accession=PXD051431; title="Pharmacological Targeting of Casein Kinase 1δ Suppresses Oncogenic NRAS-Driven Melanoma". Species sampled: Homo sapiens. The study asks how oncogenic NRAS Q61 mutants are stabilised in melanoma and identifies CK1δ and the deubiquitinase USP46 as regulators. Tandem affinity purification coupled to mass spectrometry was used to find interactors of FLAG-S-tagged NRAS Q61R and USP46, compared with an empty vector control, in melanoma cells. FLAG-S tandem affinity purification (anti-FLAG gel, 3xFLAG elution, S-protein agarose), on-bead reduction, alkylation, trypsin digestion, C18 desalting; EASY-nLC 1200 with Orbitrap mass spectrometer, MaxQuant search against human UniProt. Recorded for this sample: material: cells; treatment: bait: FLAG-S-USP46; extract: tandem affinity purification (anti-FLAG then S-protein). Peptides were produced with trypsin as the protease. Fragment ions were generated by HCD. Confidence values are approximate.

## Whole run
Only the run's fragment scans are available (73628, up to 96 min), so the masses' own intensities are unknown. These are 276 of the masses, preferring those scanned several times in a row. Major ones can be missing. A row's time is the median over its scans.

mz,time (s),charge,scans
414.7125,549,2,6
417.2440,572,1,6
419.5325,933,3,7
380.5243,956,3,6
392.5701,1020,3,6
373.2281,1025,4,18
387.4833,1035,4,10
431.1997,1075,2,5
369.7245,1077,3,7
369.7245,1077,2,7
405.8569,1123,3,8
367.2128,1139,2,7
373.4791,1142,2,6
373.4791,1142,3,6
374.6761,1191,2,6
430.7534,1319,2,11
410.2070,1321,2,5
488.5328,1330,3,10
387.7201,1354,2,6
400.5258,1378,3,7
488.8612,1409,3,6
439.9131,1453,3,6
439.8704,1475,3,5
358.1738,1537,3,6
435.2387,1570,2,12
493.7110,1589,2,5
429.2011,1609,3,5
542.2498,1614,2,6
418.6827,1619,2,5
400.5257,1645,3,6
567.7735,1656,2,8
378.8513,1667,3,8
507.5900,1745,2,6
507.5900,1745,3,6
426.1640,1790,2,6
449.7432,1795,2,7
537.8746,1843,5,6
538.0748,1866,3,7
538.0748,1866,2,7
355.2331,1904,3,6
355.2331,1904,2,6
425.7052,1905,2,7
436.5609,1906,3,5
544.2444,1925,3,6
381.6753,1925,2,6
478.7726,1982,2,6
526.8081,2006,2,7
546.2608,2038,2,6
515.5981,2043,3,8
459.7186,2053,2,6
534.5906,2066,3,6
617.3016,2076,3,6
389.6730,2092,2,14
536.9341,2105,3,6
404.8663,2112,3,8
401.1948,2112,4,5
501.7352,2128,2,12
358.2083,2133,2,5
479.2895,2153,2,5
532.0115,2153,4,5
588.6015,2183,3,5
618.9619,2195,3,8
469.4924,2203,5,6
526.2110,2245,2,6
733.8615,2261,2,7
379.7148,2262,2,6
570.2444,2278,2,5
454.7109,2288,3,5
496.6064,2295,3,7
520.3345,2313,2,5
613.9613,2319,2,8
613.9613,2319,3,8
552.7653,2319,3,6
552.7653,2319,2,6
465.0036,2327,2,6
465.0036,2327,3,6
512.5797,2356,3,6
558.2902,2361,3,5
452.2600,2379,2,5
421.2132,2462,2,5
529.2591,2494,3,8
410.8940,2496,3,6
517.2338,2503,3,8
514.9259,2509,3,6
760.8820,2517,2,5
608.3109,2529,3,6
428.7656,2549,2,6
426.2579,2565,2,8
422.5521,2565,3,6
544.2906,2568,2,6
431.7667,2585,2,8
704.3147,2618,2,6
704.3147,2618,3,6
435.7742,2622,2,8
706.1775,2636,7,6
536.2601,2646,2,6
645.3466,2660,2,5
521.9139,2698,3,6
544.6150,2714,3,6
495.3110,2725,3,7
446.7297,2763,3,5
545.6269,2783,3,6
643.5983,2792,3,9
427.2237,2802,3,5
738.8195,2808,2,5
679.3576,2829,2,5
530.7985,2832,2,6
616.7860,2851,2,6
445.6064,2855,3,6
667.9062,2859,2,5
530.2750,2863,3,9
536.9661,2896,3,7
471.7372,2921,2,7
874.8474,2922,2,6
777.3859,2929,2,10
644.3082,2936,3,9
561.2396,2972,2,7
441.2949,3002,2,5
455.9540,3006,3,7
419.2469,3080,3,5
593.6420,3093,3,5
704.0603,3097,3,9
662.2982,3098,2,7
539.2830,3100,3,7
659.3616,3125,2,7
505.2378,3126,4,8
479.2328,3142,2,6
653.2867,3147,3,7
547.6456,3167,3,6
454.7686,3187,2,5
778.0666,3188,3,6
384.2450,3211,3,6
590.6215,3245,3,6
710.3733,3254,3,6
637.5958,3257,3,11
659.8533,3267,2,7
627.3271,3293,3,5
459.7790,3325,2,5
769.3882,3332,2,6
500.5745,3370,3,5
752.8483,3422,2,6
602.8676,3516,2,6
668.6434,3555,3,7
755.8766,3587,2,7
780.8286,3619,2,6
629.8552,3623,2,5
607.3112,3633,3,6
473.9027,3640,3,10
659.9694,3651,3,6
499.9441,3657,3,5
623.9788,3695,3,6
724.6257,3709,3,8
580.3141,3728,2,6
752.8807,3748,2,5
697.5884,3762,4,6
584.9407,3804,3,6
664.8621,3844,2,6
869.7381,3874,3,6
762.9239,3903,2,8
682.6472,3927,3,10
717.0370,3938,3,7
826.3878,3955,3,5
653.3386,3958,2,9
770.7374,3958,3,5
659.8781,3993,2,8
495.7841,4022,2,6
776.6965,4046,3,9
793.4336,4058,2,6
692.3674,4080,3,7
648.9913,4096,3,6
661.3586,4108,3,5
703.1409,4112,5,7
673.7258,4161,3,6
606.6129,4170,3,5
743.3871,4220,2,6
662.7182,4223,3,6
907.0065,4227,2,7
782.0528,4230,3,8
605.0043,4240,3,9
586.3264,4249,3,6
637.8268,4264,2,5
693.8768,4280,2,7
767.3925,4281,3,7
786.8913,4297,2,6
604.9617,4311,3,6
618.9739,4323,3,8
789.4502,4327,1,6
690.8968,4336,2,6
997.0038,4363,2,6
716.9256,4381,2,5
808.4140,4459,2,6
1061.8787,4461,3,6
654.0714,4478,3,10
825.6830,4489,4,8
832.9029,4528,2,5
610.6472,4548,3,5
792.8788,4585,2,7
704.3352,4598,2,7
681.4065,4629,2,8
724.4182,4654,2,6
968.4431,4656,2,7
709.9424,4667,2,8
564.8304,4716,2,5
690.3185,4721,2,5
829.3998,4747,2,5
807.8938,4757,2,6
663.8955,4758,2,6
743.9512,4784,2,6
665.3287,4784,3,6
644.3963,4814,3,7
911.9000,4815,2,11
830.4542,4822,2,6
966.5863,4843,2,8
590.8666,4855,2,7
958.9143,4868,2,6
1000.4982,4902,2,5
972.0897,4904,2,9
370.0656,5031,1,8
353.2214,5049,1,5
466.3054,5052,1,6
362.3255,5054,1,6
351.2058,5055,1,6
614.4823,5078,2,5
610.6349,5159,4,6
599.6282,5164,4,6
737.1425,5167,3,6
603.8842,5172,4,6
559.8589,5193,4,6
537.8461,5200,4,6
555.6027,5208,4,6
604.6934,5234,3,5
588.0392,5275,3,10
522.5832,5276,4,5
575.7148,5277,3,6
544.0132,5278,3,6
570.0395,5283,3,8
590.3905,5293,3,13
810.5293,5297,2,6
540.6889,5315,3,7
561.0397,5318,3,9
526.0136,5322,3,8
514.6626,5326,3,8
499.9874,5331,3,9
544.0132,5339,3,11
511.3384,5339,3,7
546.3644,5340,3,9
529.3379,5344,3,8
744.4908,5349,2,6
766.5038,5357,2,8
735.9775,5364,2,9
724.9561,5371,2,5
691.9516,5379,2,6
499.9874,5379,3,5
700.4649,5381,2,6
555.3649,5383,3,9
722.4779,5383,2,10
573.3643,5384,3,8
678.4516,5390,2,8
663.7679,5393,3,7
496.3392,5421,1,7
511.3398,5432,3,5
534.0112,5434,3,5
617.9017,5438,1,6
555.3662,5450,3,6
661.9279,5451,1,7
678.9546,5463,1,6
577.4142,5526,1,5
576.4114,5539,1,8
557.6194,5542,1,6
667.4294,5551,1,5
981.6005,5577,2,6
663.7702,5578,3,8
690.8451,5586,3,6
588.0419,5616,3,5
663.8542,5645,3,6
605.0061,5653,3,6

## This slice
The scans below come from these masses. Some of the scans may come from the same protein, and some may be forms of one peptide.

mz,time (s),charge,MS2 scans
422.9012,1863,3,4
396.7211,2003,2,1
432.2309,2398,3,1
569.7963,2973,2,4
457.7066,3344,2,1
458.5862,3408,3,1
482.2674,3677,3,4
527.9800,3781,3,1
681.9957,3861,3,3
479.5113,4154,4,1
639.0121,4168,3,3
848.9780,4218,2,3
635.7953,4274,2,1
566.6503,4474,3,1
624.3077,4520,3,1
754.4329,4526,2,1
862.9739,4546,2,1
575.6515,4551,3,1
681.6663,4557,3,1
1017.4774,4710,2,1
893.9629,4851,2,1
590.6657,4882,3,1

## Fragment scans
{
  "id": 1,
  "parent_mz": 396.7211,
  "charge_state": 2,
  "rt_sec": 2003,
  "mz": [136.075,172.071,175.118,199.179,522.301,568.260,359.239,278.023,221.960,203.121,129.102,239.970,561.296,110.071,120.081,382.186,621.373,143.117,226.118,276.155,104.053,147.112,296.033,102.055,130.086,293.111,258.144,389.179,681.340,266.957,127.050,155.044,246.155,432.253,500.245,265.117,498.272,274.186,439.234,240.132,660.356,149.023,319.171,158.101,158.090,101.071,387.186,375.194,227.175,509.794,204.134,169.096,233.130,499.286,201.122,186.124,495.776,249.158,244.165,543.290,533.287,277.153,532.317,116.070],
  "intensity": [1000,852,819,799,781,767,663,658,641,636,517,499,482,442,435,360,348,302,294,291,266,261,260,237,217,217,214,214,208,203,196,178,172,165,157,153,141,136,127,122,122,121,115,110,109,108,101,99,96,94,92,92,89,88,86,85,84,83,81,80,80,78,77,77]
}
Plausible peptides: {"GNVYLAR": "98%"}
Identified fragments:
immonium Y 136.08
b2 172.07
y1 175.12
y4 522.30
y3 359.24
y5 621.37
b2-NH3 155.04
y2 246.16
y1-NH3 158.09

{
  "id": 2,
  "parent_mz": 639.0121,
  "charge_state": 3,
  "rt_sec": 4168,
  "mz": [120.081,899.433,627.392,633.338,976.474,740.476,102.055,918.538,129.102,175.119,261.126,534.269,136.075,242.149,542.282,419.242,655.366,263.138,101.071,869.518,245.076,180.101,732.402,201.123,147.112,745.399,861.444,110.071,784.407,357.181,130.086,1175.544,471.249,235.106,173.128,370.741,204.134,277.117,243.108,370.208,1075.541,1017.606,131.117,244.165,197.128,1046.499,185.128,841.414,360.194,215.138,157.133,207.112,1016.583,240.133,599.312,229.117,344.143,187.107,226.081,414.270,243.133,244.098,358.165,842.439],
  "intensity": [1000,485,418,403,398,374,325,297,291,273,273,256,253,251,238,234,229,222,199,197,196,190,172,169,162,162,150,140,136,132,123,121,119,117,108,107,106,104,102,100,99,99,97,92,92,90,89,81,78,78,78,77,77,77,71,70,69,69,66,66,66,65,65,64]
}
Plausible peptides: {"RQWALEDFEIGRPLGK": "99%"}
Identified fragments:
immonium F 120.08
b7 899.43
y6 627.39
precursor-NH3 3+ 633.34
y7 740.48
immonium E 102.06
y1-H2O 129.10
b4 542.28
b5 655.37
immonium Q 101.07
y8 869.52
internal ED 245.08
y1 147.11
b6 784.41
y1-NH3 130.09
b9 1175.54
b3 471.25
y7 2+ 370.74
y2 204.13
internal FE 277.12
b8 1046.50
internal AL 185.13
internal LE-CO 215.14
internal AL-CO 157.13
y9 1016.58
y2-NH3 187.11
y4 414.27
internal LE 243.13
Apparently also in the isolation window: LQQTQNQVDEVVDIMR [z=3] - y1 175.12, b2 242.15, b3 370.21, y3 419.24, y4 534.27, b5 599.31, y6 732.40, b7 841.41, y7 861.44, y8 976.47, y9 1075.54

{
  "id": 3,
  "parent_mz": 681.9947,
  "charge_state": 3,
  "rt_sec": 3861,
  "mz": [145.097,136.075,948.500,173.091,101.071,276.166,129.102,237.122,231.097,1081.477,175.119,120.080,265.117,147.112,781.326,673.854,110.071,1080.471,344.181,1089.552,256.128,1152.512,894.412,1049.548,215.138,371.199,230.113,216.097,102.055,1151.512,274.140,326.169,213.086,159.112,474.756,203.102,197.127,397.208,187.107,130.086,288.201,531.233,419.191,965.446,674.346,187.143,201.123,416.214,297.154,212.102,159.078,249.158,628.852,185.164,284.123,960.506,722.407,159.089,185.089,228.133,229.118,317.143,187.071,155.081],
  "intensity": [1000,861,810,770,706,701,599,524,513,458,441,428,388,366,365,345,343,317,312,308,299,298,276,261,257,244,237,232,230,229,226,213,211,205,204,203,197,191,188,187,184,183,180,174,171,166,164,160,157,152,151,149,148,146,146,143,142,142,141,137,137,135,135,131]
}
Plausible peptides: {"TATYITELAN[+0.9840]ALSYC[+57.0215]HSK": "99%"}
Identified fragments:
a2 145.10
immonium Y 136.08
b2 173.09
y1-H2O 129.10
y1 147.11
y6 781.33
immonium H 110.07
y9 1080.47
internal ITE 344.18
b3-H2O 256.13
y10 iso1 1152.51
y7 894.41
y3 371.20
immonium E 102.06
y10 1151.51
b3 274.14
internal ITE-H2O 326.17
y1-NH3 130.09
y4 531.23
b4-H2O 419.19
y8 965.45
b2-H2O 155.08

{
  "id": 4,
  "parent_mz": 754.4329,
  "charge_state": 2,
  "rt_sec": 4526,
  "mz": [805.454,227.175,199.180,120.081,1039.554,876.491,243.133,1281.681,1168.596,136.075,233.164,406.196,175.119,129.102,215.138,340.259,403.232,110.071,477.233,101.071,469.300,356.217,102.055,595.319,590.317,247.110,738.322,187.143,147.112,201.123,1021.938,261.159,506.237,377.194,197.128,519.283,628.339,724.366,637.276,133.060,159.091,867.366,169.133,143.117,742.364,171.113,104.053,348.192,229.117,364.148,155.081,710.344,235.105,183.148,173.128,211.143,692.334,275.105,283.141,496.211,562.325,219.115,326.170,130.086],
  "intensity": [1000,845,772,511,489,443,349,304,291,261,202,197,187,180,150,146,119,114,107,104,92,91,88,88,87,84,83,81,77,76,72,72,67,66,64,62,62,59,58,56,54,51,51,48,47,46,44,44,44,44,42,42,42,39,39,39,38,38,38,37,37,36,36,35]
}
Plausible peptides: {"LILEYAPLGTVYR": "99%"}
Identified fragments:
y7 805.45
b2 227.18
a2 199.18
y9 1039.55
y8 876.49
internal LE 243.13
y11 1281.68
y10 1168.60
immonium Y 136.08
internal LEY 406.20
y1 175.12
internal LE-CO 215.14
b3 340.26
y7 2+ 403.23
internal LEYA 477.23
b4 469.30
internal ILE 356.22
immonium E 102.06
y5 595.32
internal TV 201.12
internal ILEY 519.28
internal LG-CO 143.12
internal LG 171.11
internal EYA 364.15
internal YA 235.11
internal PL-CO 183.15
internal TV-CO 173.13
internal PL 211.14

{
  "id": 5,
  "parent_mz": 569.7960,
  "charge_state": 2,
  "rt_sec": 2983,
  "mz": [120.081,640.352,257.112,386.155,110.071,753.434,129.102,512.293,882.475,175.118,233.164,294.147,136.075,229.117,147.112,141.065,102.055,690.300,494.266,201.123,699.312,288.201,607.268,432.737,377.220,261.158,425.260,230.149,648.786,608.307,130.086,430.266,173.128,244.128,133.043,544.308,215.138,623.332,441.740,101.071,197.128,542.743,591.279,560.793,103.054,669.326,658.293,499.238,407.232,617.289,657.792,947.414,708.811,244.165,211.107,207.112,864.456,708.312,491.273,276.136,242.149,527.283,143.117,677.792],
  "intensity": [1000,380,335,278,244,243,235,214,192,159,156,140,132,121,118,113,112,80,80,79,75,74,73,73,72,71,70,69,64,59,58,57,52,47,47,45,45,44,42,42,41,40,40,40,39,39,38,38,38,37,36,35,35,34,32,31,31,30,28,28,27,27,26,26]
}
Plausible peptides: {"[+27.9949]-EVEIQSHLR": "90%"}
Identified fragments:
y5 640.35
b2 257.11
b3 386.16
immonium H 110.07
y6 753.43
y4 512.29
y7 882.48
y1 175.12
a2 229.12
immonium E 102.06
y2 288.20
y7-H2O 2+ 432.74
y6 2+ 377.22
y3 425.26
y7 2+ 441.74
immonium Q 101.07
precursor-H2O 2+ 560.79
b4 499.24
y8 2+ 491.27
internal IQ 242.15

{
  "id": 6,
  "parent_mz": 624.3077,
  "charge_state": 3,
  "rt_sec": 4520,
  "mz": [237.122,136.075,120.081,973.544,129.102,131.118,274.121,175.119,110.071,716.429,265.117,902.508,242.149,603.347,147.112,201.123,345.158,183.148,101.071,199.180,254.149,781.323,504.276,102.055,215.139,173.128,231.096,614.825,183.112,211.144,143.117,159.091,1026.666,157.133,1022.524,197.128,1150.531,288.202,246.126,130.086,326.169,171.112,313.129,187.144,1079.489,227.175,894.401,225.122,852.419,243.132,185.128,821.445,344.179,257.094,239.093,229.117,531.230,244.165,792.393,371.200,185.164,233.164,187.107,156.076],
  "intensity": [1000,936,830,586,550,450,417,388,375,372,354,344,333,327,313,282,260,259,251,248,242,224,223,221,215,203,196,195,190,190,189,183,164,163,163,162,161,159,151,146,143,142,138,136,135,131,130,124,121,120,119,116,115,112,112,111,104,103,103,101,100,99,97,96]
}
Against scan 3, this peptide measures about 173.06 Da lighter. Recurring here: that scan's y1, y3, y4, y6 and y7.
Plausible peptides: {"TYITELANALSYC[+57.0215]HSK": "95%"}
Identified fragments:
a2 237.12
immonium Y 136.08
y1-H2O 129.10
immonium H 110.07
b2 265.12
y1 147.11
y6 781.32
immonium E 102.06
y10 1150.53
y1-NH3 130.09
internal ITE-H2O 326.17
y9 1079.49
y7 894.40
internal ITE 344.18
y4 531.23
b7 792.39
y3 371.20

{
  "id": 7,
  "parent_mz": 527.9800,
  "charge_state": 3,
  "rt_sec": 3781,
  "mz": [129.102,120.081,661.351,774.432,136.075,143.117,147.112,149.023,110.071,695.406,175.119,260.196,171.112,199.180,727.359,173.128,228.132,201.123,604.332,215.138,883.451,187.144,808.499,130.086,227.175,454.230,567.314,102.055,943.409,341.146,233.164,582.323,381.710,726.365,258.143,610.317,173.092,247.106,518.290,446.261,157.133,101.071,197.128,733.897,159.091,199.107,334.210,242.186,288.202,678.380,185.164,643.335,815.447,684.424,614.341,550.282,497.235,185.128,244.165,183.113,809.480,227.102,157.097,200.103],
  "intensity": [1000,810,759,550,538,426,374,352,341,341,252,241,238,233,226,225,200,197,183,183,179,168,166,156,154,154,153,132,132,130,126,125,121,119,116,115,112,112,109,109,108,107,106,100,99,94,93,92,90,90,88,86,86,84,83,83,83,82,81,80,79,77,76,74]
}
Plausible peptides: {"IKPENLLLGSAGELK": "99%"}
Identified fragments:
y1-H2O 129.10
y7 661.35
y8 774.43
y1 147.11
b6 695.41
y2 260.20
y6 604.33
y1-NH3 130.09
internal PENL 454.23
internal PENLL 567.31
immonium E 102.06
internal PEN 341.15
b5 582.32
internal LGS 258.14
y4 446.26
b2 242.19
b6-NH3 678.38
y7-H2O 643.34

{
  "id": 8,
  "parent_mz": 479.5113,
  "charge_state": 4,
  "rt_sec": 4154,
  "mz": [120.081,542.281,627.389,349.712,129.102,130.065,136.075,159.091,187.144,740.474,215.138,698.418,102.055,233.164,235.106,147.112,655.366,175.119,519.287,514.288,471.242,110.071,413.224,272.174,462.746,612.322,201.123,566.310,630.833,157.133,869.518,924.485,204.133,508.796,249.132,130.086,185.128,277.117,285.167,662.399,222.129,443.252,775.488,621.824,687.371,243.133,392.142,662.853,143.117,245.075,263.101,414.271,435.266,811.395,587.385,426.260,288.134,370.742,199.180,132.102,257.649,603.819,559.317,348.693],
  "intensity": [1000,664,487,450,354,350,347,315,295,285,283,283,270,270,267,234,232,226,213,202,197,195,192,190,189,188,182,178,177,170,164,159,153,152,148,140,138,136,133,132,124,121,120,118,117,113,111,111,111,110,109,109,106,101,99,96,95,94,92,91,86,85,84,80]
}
Same neutral mass as scan 2, in a different charge state and at about the same time. The peaks in common include that scan's b5, y1, y2, y4, y6, y7, y7 2+ and y8.
Plausible peptides: {"RQWALEDFEIGRPLGK": "99%"}
Identified fragments:
immonium F 120.08
b4 542.28
y6 627.39
y1-H2O 129.10
immonium W 159.09
y7 740.47
internal LE-CO 215.14
immonium E 102.06
internal DF-CO 235.11
y1 147.11
b5 655.37
a4 514.29
b3 471.24
y10 2+ 566.31
y11 2+ 630.83
internal AL-CO 157.13
y8 869.52
y2 204.13
y9 2+ 508.80
y1-NH3 130.09
internal AL 185.13
internal FE 277.12
b2 285.17
a3 443.25
y11-H2O 2+ 621.82
y12 2+ 687.37
internal LE 243.13
internal EDF 392.14
internal ED 245.08
internal DF 263.10
y4 414.27
y8 2+ 435.27
y8-H2O 2+ 426.26
y7 2+ 370.74

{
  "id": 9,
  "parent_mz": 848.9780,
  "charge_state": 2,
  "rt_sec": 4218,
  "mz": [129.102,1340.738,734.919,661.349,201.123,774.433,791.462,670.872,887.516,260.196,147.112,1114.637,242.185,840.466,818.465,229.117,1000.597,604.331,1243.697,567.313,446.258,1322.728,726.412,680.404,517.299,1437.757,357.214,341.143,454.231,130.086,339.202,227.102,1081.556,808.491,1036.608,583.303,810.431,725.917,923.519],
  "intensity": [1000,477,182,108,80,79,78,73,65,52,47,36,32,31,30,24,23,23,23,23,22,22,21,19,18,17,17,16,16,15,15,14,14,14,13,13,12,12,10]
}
Relative to scan 7, this peptide measures about 115.02 Da heavier. The peaks in common include that scan's y1, y2, y4, y6, y7 and y8. Moved by the same mass: scan 7's b2 to 357.21 (b3 here), b6 to 810.43 (b7 here).
Plausible peptides: {"DIKPENLLLGSAGELK": "99%"}
Identified fragments:
y1-H2O 129.10
y13 1340.74
y14 2+ 734.92
y7 661.35
a2 201.12
y8 774.43
y15 2+ 791.46
y13 2+ 670.87
y9 887.52
y2 260.20
y1 147.11
y11 1114.64
y2-H2O 242.19
precursor-NH3 2+ 840.47
b2 229.12
y10 1000.60
y6 604.33
y12 1243.70
internal PENLL 567.31
y4 446.26
y13-H2O 1322.73
y14-NH3 2+ 726.41
y5 517.30
b14 1437.76
b3 357.21
internal PEN 341.14
internal PENL 454.23
y1-NH3 130.09
b3-H2O 339.20
internal PE 227.10
b9 1036.61
b5 583.30
b7 810.43
y14-H2O 2+ 725.92
b8 923.52

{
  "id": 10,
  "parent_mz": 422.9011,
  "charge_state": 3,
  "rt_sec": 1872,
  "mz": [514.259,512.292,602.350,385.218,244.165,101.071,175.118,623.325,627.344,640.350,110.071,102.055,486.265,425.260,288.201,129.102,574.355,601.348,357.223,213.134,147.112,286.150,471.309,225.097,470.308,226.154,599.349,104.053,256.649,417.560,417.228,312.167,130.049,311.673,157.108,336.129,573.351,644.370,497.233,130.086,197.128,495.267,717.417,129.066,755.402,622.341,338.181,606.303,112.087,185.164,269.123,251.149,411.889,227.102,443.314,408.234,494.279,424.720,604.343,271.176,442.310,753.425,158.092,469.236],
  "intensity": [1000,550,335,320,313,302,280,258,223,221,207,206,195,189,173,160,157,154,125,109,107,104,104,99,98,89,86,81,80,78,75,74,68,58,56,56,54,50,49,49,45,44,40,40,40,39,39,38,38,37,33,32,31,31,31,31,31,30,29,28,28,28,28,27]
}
Against scan 5, this peptide measures about 128.10 Da heavier. The peaks in common include that scan's y1, y2, y3, y4 and y5. Moved by the same mass: that scan's b2 to 385.22 (b3 here), b3 to 514.26 (b4 here), b4 to 627.34 (b5 here).
Plausible peptides: {"REVEIQSHLR": "99%"}
Identified fragments:
b4 514.26
y4 512.29
b3 385.22
immonium Q 101.07
y1 175.12
y5-NH3 623.33
b5 627.34
y5 640.35
immonium H 110.07
immonium E 102.06
a4 486.27
y3 425.26
y2 288.20
a3 357.22
y3 2+ 213.13
b2 286.15
internal SH 225.10
a5 599.35
y4 2+ 256.65
precursor-NH3 3+ iso1 417.56
precursor-NH3 3+ 417.23
y5-NH3 2+ 312.17
y5-H2O 2+ 311.67
y1-H2O 157.11
b4-NH3 497.23
y4-NH3 495.27
b6 755.40
y5-H2O 622.34
internal SHL 338.18
immonium R-NH3 112.09
b2-NH3 269.12
internal HL 251.15
y3-NH3 408.23
y4-H2O 494.28
y2-NH3 271.18
y1-NH3 158.09

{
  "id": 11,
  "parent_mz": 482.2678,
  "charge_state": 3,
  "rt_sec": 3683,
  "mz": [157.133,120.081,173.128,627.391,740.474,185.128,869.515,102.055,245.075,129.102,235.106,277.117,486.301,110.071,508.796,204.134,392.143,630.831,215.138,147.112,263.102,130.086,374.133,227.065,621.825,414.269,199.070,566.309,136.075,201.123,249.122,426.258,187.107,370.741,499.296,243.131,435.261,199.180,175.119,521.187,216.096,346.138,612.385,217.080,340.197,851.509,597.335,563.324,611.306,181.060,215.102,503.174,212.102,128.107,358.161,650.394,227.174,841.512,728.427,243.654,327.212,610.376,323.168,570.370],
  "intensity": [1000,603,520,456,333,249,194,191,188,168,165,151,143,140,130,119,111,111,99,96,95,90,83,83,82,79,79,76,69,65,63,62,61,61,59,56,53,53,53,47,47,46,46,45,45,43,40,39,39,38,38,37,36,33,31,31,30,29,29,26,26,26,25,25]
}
Relative to scan 2, this peptide measures about 470.23 Da lighter. Shared peaks include scan 2's y1, y2, y4, y6, y7, y7 2+ and y8. Shifted by that mass: scan 2's b5 to 185.13 (b2 here).
Plausible peptides: {"ALEDFEIGRPLGK": "99%"}
Identified fragments:
a2 157.13
immonium F 120.08
y6 627.39
y7 740.47
b2 185.13
y8 869.52
immonium E 102.06
internal ED 245.08
y1-H2O 129.10
internal DF-CO 235.11
internal FE 277.12
y9 2+ 508.80
y2 204.13
internal EDF 392.14
y11 2+ 630.83
internal LE-CO 215.14
y1 147.11
internal DF 263.10
y1-NH3 130.09
internal EDF-H2O 374.13
internal ED-H2O 227.07
y11-H2O 2+ 621.83
y4 414.27
y10 2+ 566.31
internal FE-CO 249.12
y8-H2O 2+ 426.26
y2-NH3 187.11
y7 2+ 370.74
internal LE 243.13
y8 2+ 435.26
internal EDFE 521.19
internal ED-CO 217.08
y8-H2O 851.51
internal LED 358.16
internal IGR 327.21
y5 570.37

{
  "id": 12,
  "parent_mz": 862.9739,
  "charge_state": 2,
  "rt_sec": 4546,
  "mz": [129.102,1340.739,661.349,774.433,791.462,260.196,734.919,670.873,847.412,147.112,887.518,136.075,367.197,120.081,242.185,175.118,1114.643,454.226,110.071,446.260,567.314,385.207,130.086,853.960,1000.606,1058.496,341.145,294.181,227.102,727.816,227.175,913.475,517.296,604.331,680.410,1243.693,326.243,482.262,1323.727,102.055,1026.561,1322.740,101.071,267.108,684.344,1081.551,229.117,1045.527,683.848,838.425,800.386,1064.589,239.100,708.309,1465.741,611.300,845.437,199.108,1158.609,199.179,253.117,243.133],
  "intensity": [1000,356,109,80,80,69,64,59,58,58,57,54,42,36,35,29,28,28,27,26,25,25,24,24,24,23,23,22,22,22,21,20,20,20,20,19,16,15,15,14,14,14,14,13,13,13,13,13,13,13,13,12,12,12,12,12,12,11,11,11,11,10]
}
Relative to scan 9, the neutral mass is about 27.99 Da heavier. The peaks in common include that scan's y9, y10, y11, y12, y13, y13 2+, y14 2+ and y15 2+. Shifted by that mass: that scan's b3 to 385.21, b5 to 611.30, b7 to 838.43, b9 to 1064.59, b14 to 1465.74.
Plausible peptides: {"[+27.9949]-DIKPENLLLGSAGELK": "85%", "anything else": "15%"}
Identified fragments:
y1-H2O 129.10
y13 1340.74
y7 661.35
y8 774.43
y15 2+ 791.46
y2 260.20
y14 2+ 734.92
y13 2+ 670.87
y1 147.11
y9 887.52
b3-H2O 367.20
y2-H2O 242.19
y11 1114.64
internal PENL 454.23
y4 446.26
internal PENLL 567.31
b3 385.21
y1-NH3 130.09
precursor-H2O 2+ 853.96
y10 1000.61
internal PEN 341.15
internal PE 227.10
internal LL 227.18
y5 517.30
y6 604.33
y12 1243.69
b4 482.26
immonium E 102.06
a2 229.12
b7 838.43
b9 1064.59
b2-H2O 239.10
b14 1465.74
b5 611.30
internal PE-CO 199.11
internal LL-CO 199.18
internal EL 243.13

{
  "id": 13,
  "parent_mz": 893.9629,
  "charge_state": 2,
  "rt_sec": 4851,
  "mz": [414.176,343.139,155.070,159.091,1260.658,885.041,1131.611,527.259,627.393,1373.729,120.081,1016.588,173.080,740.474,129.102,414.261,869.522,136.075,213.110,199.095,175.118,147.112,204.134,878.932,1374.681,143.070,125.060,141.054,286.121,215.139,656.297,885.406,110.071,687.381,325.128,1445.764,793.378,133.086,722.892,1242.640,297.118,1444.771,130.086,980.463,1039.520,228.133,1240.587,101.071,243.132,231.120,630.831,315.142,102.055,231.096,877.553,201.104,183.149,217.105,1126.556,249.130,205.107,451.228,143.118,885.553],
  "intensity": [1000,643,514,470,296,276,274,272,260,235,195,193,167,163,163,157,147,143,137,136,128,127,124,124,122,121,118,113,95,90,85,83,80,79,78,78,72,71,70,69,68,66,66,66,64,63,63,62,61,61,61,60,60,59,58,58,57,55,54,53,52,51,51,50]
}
Relative to scan 2, this peptide measures about 128.10 Da lighter. The peaks in common include that scan's y1, y2, y6, y7, y8 and y9. Moved by the same mass: scan 2's b3 to 343.14 (b2 here), b4 to 414.18 (b3 here), b5 to 527.26 (b4 here), b6 to 656.30 (b5 here).
Plausible peptides: {"[+27.9949]-QWALEDFEIGRPLGK": "90%"}
Identified fragments:
b3 414.18
b2 343.14
immonium W 159.09
y11 1260.66
y10 1131.61
b4 527.26
y6 627.39
y12 1373.73
immonium F 120.08
y9 1016.59
y7 740.47
y1-H2O 129.10
y8 869.52
y1 147.11
y2 204.13
internal LE-CO 215.14
b5 656.30
b2-H2O 325.13
y13 iso1 1445.76
y13 2+ 722.89
y11-H2O 1242.64
y13 1444.77
y1-NH3 130.09
immonium Q 101.07
internal LE 243.13
y11 2+ 630.83
a2 315.14
immonium E 102.06

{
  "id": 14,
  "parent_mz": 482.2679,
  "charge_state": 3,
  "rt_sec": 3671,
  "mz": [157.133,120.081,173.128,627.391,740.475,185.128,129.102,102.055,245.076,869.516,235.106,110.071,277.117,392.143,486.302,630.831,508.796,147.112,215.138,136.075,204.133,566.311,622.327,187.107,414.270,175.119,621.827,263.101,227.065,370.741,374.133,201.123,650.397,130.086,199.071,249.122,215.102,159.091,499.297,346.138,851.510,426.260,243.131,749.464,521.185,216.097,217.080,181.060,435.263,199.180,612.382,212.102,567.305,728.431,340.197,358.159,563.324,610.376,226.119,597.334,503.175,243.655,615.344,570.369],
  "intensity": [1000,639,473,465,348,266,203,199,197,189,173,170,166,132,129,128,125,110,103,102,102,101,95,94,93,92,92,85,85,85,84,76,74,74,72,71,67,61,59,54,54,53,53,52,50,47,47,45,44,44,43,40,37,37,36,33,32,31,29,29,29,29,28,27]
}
The same precursor as scan 11 and at about the same time. Shared peaks include that scan's y6, y7, y7 2+, y8, y8 2+, y9 2+, y10 2+ and y11 2+.
Plausible peptides: {"ALEDFEIGRPLGK": "99%"}
Identified fragments:
a2 157.13
immonium F 120.08
y6 627.39
y7 740.48
b2 185.13
y1-H2O 129.10
immonium E 102.06
internal ED 245.08
y8 869.52
internal DF-CO 235.11
internal FE 277.12
internal EDF 392.14
y11 2+ 630.83
y9 2+ 508.80
y1 147.11
internal LE-CO 215.14
y2 204.13
y10 2+ 566.31
y11-H2O 2+ iso1 622.33
y2-NH3 187.11
y4 414.27
y11-H2O 2+ 621.83
internal DF 263.10
internal ED-H2O 227.07
y7 2+ 370.74
internal EDF-H2O 374.13
y1-NH3 130.09
internal FE-CO 249.12
y8-H2O 851.51
y8-H2O 2+ 426.26
internal LE 243.13
internal EDFE 521.19
internal ED-CO 217.08
y8 2+ 435.26
internal LED 358.16
y5 570.37

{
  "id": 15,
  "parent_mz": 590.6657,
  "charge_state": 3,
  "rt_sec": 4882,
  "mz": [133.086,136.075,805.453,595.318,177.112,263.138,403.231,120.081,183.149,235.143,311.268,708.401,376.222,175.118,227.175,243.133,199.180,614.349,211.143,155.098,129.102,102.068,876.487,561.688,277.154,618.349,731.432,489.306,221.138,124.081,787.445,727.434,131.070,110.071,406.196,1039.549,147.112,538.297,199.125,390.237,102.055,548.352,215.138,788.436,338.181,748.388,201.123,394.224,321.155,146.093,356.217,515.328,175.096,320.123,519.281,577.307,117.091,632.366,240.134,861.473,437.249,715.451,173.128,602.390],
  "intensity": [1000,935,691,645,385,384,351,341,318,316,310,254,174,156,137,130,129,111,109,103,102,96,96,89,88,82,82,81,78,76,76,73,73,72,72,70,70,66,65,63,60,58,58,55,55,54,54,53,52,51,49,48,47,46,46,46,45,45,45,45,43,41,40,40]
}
Compared with scan 4, this peptide measures about 262.12 Da heavier. Shared peaks include scan 4's y1, y5, y7, y7 2+, y8 and y9. Shifted by that mass: scan 4's b2 to 489.31 (b4 here), b3 to 602.39 (b5 here), b4 to 731.43 (b6 here).
Plausible peptides: {"VYLILEYAPLGTVYR": "99%"}
Identified fragments:
immonium Y 136.08
y7 805.45
y5 595.32
b2 263.14
y7 2+ 403.23
internal PL-CO 183.15
a2 235.14
y6 708.40
b3 376.22
y1 175.12
internal LI 227.18
internal LE 243.13
internal LI-CO 199.18
internal PL 211.14
y8 876.49
internal YL 277.15
b6 731.43
b4 489.31
y7-H2O 787.45
internal LEY 406.20
y9 1039.55
y4 538.30
internal YLI 390.24
immonium E 102.06
internal LE-CO 215.14
y2 338.18
internal TV 201.12
y7-H2O 2+ 394.22
y2-NH3 321.16
internal ILE 356.22
internal ILEY 519.28
y5-H2O 577.31
y3 437.25
internal TV-CO 173.13
b5 602.39

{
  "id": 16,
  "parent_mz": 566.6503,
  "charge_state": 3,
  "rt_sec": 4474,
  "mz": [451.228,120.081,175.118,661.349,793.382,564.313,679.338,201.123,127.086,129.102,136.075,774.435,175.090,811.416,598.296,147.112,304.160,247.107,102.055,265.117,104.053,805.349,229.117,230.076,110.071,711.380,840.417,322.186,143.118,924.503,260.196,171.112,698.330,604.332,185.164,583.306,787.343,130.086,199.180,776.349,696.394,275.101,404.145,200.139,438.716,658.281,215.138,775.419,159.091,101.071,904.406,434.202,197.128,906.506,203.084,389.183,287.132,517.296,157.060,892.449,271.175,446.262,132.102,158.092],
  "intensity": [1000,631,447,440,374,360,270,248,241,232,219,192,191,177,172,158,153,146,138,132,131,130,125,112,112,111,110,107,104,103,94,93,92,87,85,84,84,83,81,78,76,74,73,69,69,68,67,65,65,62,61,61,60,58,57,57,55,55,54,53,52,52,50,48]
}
Compared with scan 9, this peptide measures about 0.99 Da heavier. Shared peaks include that scan's b5, y1, y2, y4, y5, y6, y7 and y8. Moved by the same mass: that scan's b7 to 811.42, b8 to 924.50.
Plausible peptides: {"DIKPEN[+0.9840]LLLGSAGELK": "98%"}
Identified fragments:
y7 661.35
a2 201.12
y1-H2O 129.10
y8 774.44
b7 811.42
y1 147.11
immonium E 102.06
b2 229.12
b8 924.50
y2 260.20
b6 698.33
y6 604.33
b5 583.31
y1-NH3 130.09
y5 517.30
y4 446.26

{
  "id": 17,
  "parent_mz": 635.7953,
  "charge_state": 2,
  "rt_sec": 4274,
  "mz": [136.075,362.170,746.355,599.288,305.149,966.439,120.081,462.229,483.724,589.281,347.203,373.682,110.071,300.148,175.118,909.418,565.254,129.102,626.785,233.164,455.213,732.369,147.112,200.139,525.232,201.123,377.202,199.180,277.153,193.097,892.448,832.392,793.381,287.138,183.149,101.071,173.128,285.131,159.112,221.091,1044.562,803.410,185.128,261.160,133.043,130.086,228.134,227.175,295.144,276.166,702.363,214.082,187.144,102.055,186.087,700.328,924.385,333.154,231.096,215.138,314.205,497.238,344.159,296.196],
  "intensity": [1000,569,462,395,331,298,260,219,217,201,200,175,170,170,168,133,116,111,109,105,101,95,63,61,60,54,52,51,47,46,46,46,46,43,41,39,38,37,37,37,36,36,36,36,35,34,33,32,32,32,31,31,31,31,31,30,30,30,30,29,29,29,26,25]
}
Plausible peptides: {"[+27.9949]-LYGYFHDATR": "90%"}
Identified fragments:
immonium Y 136.08
b3 362.17
y6 746.36
y5 599.29
b2 305.15
y8 966.44
immonium F 120.08
y4 462.23
y8 2+ 483.72
y3 347.20
y6 2+ 373.68
immonium H 110.07
y5 2+ 300.15
y1 175.12
y7 909.42
y9 2+ 565.25
precursor-H2O 2+ 626.79
y7 2+ 455.21
b4 525.23
a2 277.15
internal YG-CO 193.10
b2-H2O 287.14
internal YG 221.09
y2 276.17
b7 924.39
a4 497.24
b3-H2O 344.16

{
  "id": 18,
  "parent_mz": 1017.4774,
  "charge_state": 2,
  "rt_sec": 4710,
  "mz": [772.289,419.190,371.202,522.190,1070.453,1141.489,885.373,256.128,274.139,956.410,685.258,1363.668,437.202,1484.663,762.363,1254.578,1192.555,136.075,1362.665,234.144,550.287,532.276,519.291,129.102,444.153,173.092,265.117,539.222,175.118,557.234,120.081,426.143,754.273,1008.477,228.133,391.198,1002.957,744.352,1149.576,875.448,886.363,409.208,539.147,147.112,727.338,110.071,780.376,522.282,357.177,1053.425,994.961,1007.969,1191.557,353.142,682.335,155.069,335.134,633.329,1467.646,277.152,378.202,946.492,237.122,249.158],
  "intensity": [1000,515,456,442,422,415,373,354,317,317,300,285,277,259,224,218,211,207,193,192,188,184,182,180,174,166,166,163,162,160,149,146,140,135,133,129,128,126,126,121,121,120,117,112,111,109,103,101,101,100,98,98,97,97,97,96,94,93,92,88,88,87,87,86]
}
Compared with scan 3, this peptide measures about 10.02 Da lighter. The peaks in common include scan 3's b2, b3, y1 and y3. Shifted by that mass: that scan's y9 to 1070.45, y10 to 1141.49.
Plausible peptides: {"TATYITELANALSYC[+47.9847]HSK": "90%"}
Identified fragments:
y6 772.29
b4-H2O 419.19
y3 371.20
y4 522.19
y9 1070.45
y10 1141.49
y7 885.37
b3-H2O 256.13
b3 274.14
y8 956.41
y5 685.26
b4 437.20
y13 1484.66
b7-H2O 762.36
y11 1254.58
immonium Y 136.08
y2 234.14
b5 550.29
b5-H2O 532.28
y1-H2O 129.10
b2 173.09
internal TY 265.12
y6-H2O 754.27
precursor-H2O 2+ 1008.48
b11 1149.58
b8-H2O 875.45
a4 409.21
y1 147.11
immonium H 110.07
b7 780.38
y9-NH3 1053.43
y13-NH3 1467.65
internal YI 277.15
internal TYI 378.20
b9-H2O 946.49
internal TY-CO 237.12
internal YI-CO 249.16

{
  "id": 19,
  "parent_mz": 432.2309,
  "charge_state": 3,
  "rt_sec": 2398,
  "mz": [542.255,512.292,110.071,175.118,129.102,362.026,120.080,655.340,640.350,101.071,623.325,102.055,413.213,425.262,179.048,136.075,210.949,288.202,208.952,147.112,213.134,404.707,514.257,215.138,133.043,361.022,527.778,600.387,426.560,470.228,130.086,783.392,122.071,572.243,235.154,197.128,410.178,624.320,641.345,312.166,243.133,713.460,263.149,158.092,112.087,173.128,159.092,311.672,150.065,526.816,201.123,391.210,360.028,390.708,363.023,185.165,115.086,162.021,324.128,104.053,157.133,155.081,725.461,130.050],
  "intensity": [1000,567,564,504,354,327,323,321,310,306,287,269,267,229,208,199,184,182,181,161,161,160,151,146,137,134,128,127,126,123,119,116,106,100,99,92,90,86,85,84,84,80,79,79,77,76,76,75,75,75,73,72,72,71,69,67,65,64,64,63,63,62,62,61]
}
Relative to scan 10, the neutral mass is about 27.99 Da heavier. The peaks in common include scan 10's y1, y2, y3, y3 2+, y4 and y5. Shifted by that mass: that scan's b3 to 413.21, b4 to 542.26, b5 to 655.34, b6 to 783.39.
Plausible peptides: {"[+27.9949]-REVEIQSHLR": "80%", "anything else": "20%"}
Identified fragments:
b4 542.26
y4 512.29
immonium H 110.07
y1 175.12
b5 655.34
y5 640.35
immonium Q 101.07
y5-NH3 623.33
immonium E 102.06
b3 413.21
y3 425.26
y2 288.20
y3 2+ 213.13
a4 514.26
internal EI-CO 215.14
precursor-NH3 3+ 426.56
b6 783.39
y5-NH3 2+ 312.17
internal EI 243.13
y1-NH3 158.09
immonium R-NH3 112.09
y5-H2O 2+ 311.67

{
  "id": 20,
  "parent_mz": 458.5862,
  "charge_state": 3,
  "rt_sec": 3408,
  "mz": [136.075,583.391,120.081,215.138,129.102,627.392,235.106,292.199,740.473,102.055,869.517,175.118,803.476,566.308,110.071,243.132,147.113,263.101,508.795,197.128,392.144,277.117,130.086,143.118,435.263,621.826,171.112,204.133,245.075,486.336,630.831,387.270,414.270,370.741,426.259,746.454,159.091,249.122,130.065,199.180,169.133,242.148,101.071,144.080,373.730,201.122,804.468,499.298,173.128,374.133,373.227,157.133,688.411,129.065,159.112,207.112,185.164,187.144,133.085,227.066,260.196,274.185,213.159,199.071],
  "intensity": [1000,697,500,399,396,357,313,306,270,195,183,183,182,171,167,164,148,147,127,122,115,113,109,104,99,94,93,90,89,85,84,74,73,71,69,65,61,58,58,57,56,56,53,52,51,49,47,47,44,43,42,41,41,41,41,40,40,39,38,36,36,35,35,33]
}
Against scan 11, the neutral mass is about 71.04 Da lighter. The peaks in common include that scan's y6, y7, y7 2+, y8, y8 2+, y9 2+, y10 2+ and y11 2+.
Plausible peptides: {"LEDFEIGRPLGK": "99%"}
Identified fragments:
immonium F 120.08
a2 215.14
y1-H2O 129.10
y6 627.39
y7 740.47
immonium E 102.06
y8 869.52
y10 2+ 566.31
b2 243.13
y1 147.11
y9 2+ 508.80
internal EDF 392.14
y1-NH3 130.09
y8 2+ 435.26
y11-H2O 2+ 621.83
y2 204.13
y11 2+ 630.83
y4 414.27
y7 2+ 370.74
y8-H2O 2+ 426.26
internal EDF-H2O 374.13
y3 2+ 159.11

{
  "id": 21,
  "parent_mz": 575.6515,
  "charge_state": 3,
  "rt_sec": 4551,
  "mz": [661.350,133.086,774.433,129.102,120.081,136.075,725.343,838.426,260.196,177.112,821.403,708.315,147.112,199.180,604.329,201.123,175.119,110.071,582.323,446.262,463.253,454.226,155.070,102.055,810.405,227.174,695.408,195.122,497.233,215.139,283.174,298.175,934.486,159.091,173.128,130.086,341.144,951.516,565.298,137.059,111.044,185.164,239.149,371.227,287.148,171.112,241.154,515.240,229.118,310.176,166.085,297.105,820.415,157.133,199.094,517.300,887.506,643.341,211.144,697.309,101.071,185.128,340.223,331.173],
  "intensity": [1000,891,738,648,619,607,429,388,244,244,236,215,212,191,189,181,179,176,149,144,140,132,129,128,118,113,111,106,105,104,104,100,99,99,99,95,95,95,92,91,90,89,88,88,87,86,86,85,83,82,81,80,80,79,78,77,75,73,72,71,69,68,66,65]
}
The same neutral mass as scan 12, in a different charge state and at about the same time. The peaks in common include scan 12's y1, y2, y4, y5, y6, y7, y8 and y9.
Plausible peptides: {"[+27.9949]-DIKPENLLLGSAGELK": "70%", "DIK[+27.9949]PENLLLGSAGELK": "15%", "anything else": "15%"}
The site of the modification is ambiguous.
Identified fragments for the leading candidate:
y7 661.35
y8 774.43
y1-H2O 129.10
b6 725.34
b7 838.43
y2 260.20
b7-NH3 821.40
b6-NH3 708.32
y1 147.11
internal LL-CO 199.18
y6 604.33
y4 446.26
internal PENL 454.23
immonium E 102.06
internal LL 227.17
y3 2+ 195.12
b8-NH3 934.49
y1-NH3 130.09
internal PEN 341.14
b8 951.52
y3-H2O 371.23
internal LG 171.11
a2 229.12
b7-H2O 820.42
y5 517.30
y9 887.51
y7-H2O 643.34
y7 2+ 331.17

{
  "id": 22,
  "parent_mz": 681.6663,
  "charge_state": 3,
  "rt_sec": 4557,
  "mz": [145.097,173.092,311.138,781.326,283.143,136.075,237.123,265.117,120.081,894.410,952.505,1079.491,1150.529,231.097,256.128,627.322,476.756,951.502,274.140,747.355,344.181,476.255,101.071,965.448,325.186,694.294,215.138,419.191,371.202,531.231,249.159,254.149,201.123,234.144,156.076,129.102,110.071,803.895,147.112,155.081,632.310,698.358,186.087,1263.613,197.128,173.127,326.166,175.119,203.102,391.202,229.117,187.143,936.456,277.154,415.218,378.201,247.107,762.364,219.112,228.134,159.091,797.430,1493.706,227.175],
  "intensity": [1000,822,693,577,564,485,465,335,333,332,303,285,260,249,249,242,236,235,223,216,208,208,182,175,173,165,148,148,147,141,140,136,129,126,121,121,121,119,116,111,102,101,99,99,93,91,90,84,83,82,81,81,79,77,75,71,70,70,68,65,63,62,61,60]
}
Compared with scan 3, this peptide measures about 0.99 Da lighter. Recurring here: scan 3's b2, b3, y1, y3, y4, y6, y7 and y8. Shifted by that mass: that scan's y9 to 1079.49, y10 to 1150.53.
Plausible peptides: {"TATYITELANALSYC[+57.0215]HSK": "99%"}
Identified fragments:
a2 145.10
b2 173.09
y6 781.33
immonium Y 136.08
internal TY-CO 237.12
internal TY 265.12
y7 894.41
y9 1079.49
y10 1150.53
internal TE 231.10
b3-H2O 256.13
b3 274.14
y13 2+ 747.36
internal ITE 344.18
y8 965.45
y5 694.29
internal IT 215.14
b4-H2O 419.19
y3 371.20
y4 531.23
internal YI-CO 249.16
internal LS 201.12
y2 234.14
y1-H2O 129.10
immonium H 110.07
y14 2+ 803.90
y1 147.11
b2-H2O 155.08
y11 2+ 632.31
internal AN 186.09
y11 1263.61
internal IT-H2O 197.13
internal LS-CO 173.13
internal TE-CO 203.10
internal IT-CO 187.14
internal YI 277.15
internal TELA 415.22
internal TYI 378.20
internal TY-H2O 247.11
b7-H2O 762.36
y13 1493.71

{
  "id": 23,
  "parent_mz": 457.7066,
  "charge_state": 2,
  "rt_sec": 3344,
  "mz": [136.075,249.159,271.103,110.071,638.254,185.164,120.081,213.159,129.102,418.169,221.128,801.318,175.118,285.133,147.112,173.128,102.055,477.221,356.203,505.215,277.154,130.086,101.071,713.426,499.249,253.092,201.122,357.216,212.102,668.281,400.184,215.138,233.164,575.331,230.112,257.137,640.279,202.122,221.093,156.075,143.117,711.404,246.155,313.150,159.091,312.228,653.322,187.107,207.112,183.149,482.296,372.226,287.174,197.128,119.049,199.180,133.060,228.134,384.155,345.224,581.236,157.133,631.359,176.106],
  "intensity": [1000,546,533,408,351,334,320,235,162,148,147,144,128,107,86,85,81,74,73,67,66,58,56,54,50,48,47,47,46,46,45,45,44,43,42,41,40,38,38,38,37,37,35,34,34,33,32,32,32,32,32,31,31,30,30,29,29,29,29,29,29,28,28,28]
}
Plausible peptides: {"LYGYFHD": "98%"}
Identified fragments:
immonium Y 136.08
a2 249.16
y2 271.10
immonium H 110.07
y5 638.25
immonium F 120.08
y3 418.17
y6 801.32
internal FH 285.13
internal GYFH 505.22
b2 277.15
y2-H2O 253.09
internal FH-CO 257.14
internal YG 221.09
internal YGY 384.16
y4 581.24

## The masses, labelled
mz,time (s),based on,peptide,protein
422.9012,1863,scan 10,REVEIQSHLR,AURKA
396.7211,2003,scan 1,GNVYLAR,AURKA (or a close relative)
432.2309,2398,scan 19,[+27.9949]-REVEIQSHLR (uncertain),"AURKA, if the peptide is right"
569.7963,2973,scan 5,[+27.9949]-EVEIQSHLR,AURKA
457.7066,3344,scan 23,LYGYFHD,AURKA
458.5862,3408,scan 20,LEDFEIGRPLGK,AURKA
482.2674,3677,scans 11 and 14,ALEDFEIGRPLGK,AURKA
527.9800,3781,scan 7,IKPENLLLGSAGELK,AURKA
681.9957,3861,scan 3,TATYITELAN[+0.9840]ALSYC[+57.0215]HSK,AURKA
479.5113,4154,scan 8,RQWALEDFEIGRPLGK,AURKA
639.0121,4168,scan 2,RQWALEDFEIGRPLGK,AURKA
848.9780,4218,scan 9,DIKPENLLLGSAGELK,AURKA
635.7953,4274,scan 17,[+27.9949]-LYGYFHDATR,AURKA
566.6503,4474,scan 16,DIKPEN[+0.9840]LLLGSAGELK,AURKA
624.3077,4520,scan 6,TYITELANALSYC[+57.0215]HSK,AURKA
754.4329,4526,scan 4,LILEYAPLGTVYR,AURKA
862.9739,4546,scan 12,[+27.9949]-DIKPENLLLGSAGELK,AURKA
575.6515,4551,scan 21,[+27.9949]-DIKPENLLLGSAGELK (site uncertain),AURKA
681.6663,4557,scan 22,TATYITELANALSYC[+57.0215]HSK,AURKA
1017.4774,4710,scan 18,TATYITELANALSYC[+47.9847]HSK,AURKA
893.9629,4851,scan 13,[+27.9949]-QWALEDFEIGRPLGK,AURKA
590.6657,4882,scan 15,VYLILEYAPLGTVYR,AURKA

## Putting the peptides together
- Scans 1, 2, 3, 4, 5, 6, 7, 8, 9, 10, 11, 12, 13, 14, 15, 16, 17, 18, 20, 21, 22 and 23: 15 peptides of Aurora kinase A (AURKA, O14965). These scans cover residues 126-141, 145-151, 180-189, 196-220, 233-250 and 256-271 of its 403 residues. 1 of the peptides could also come from a close relative. Scan 19 may belong here too.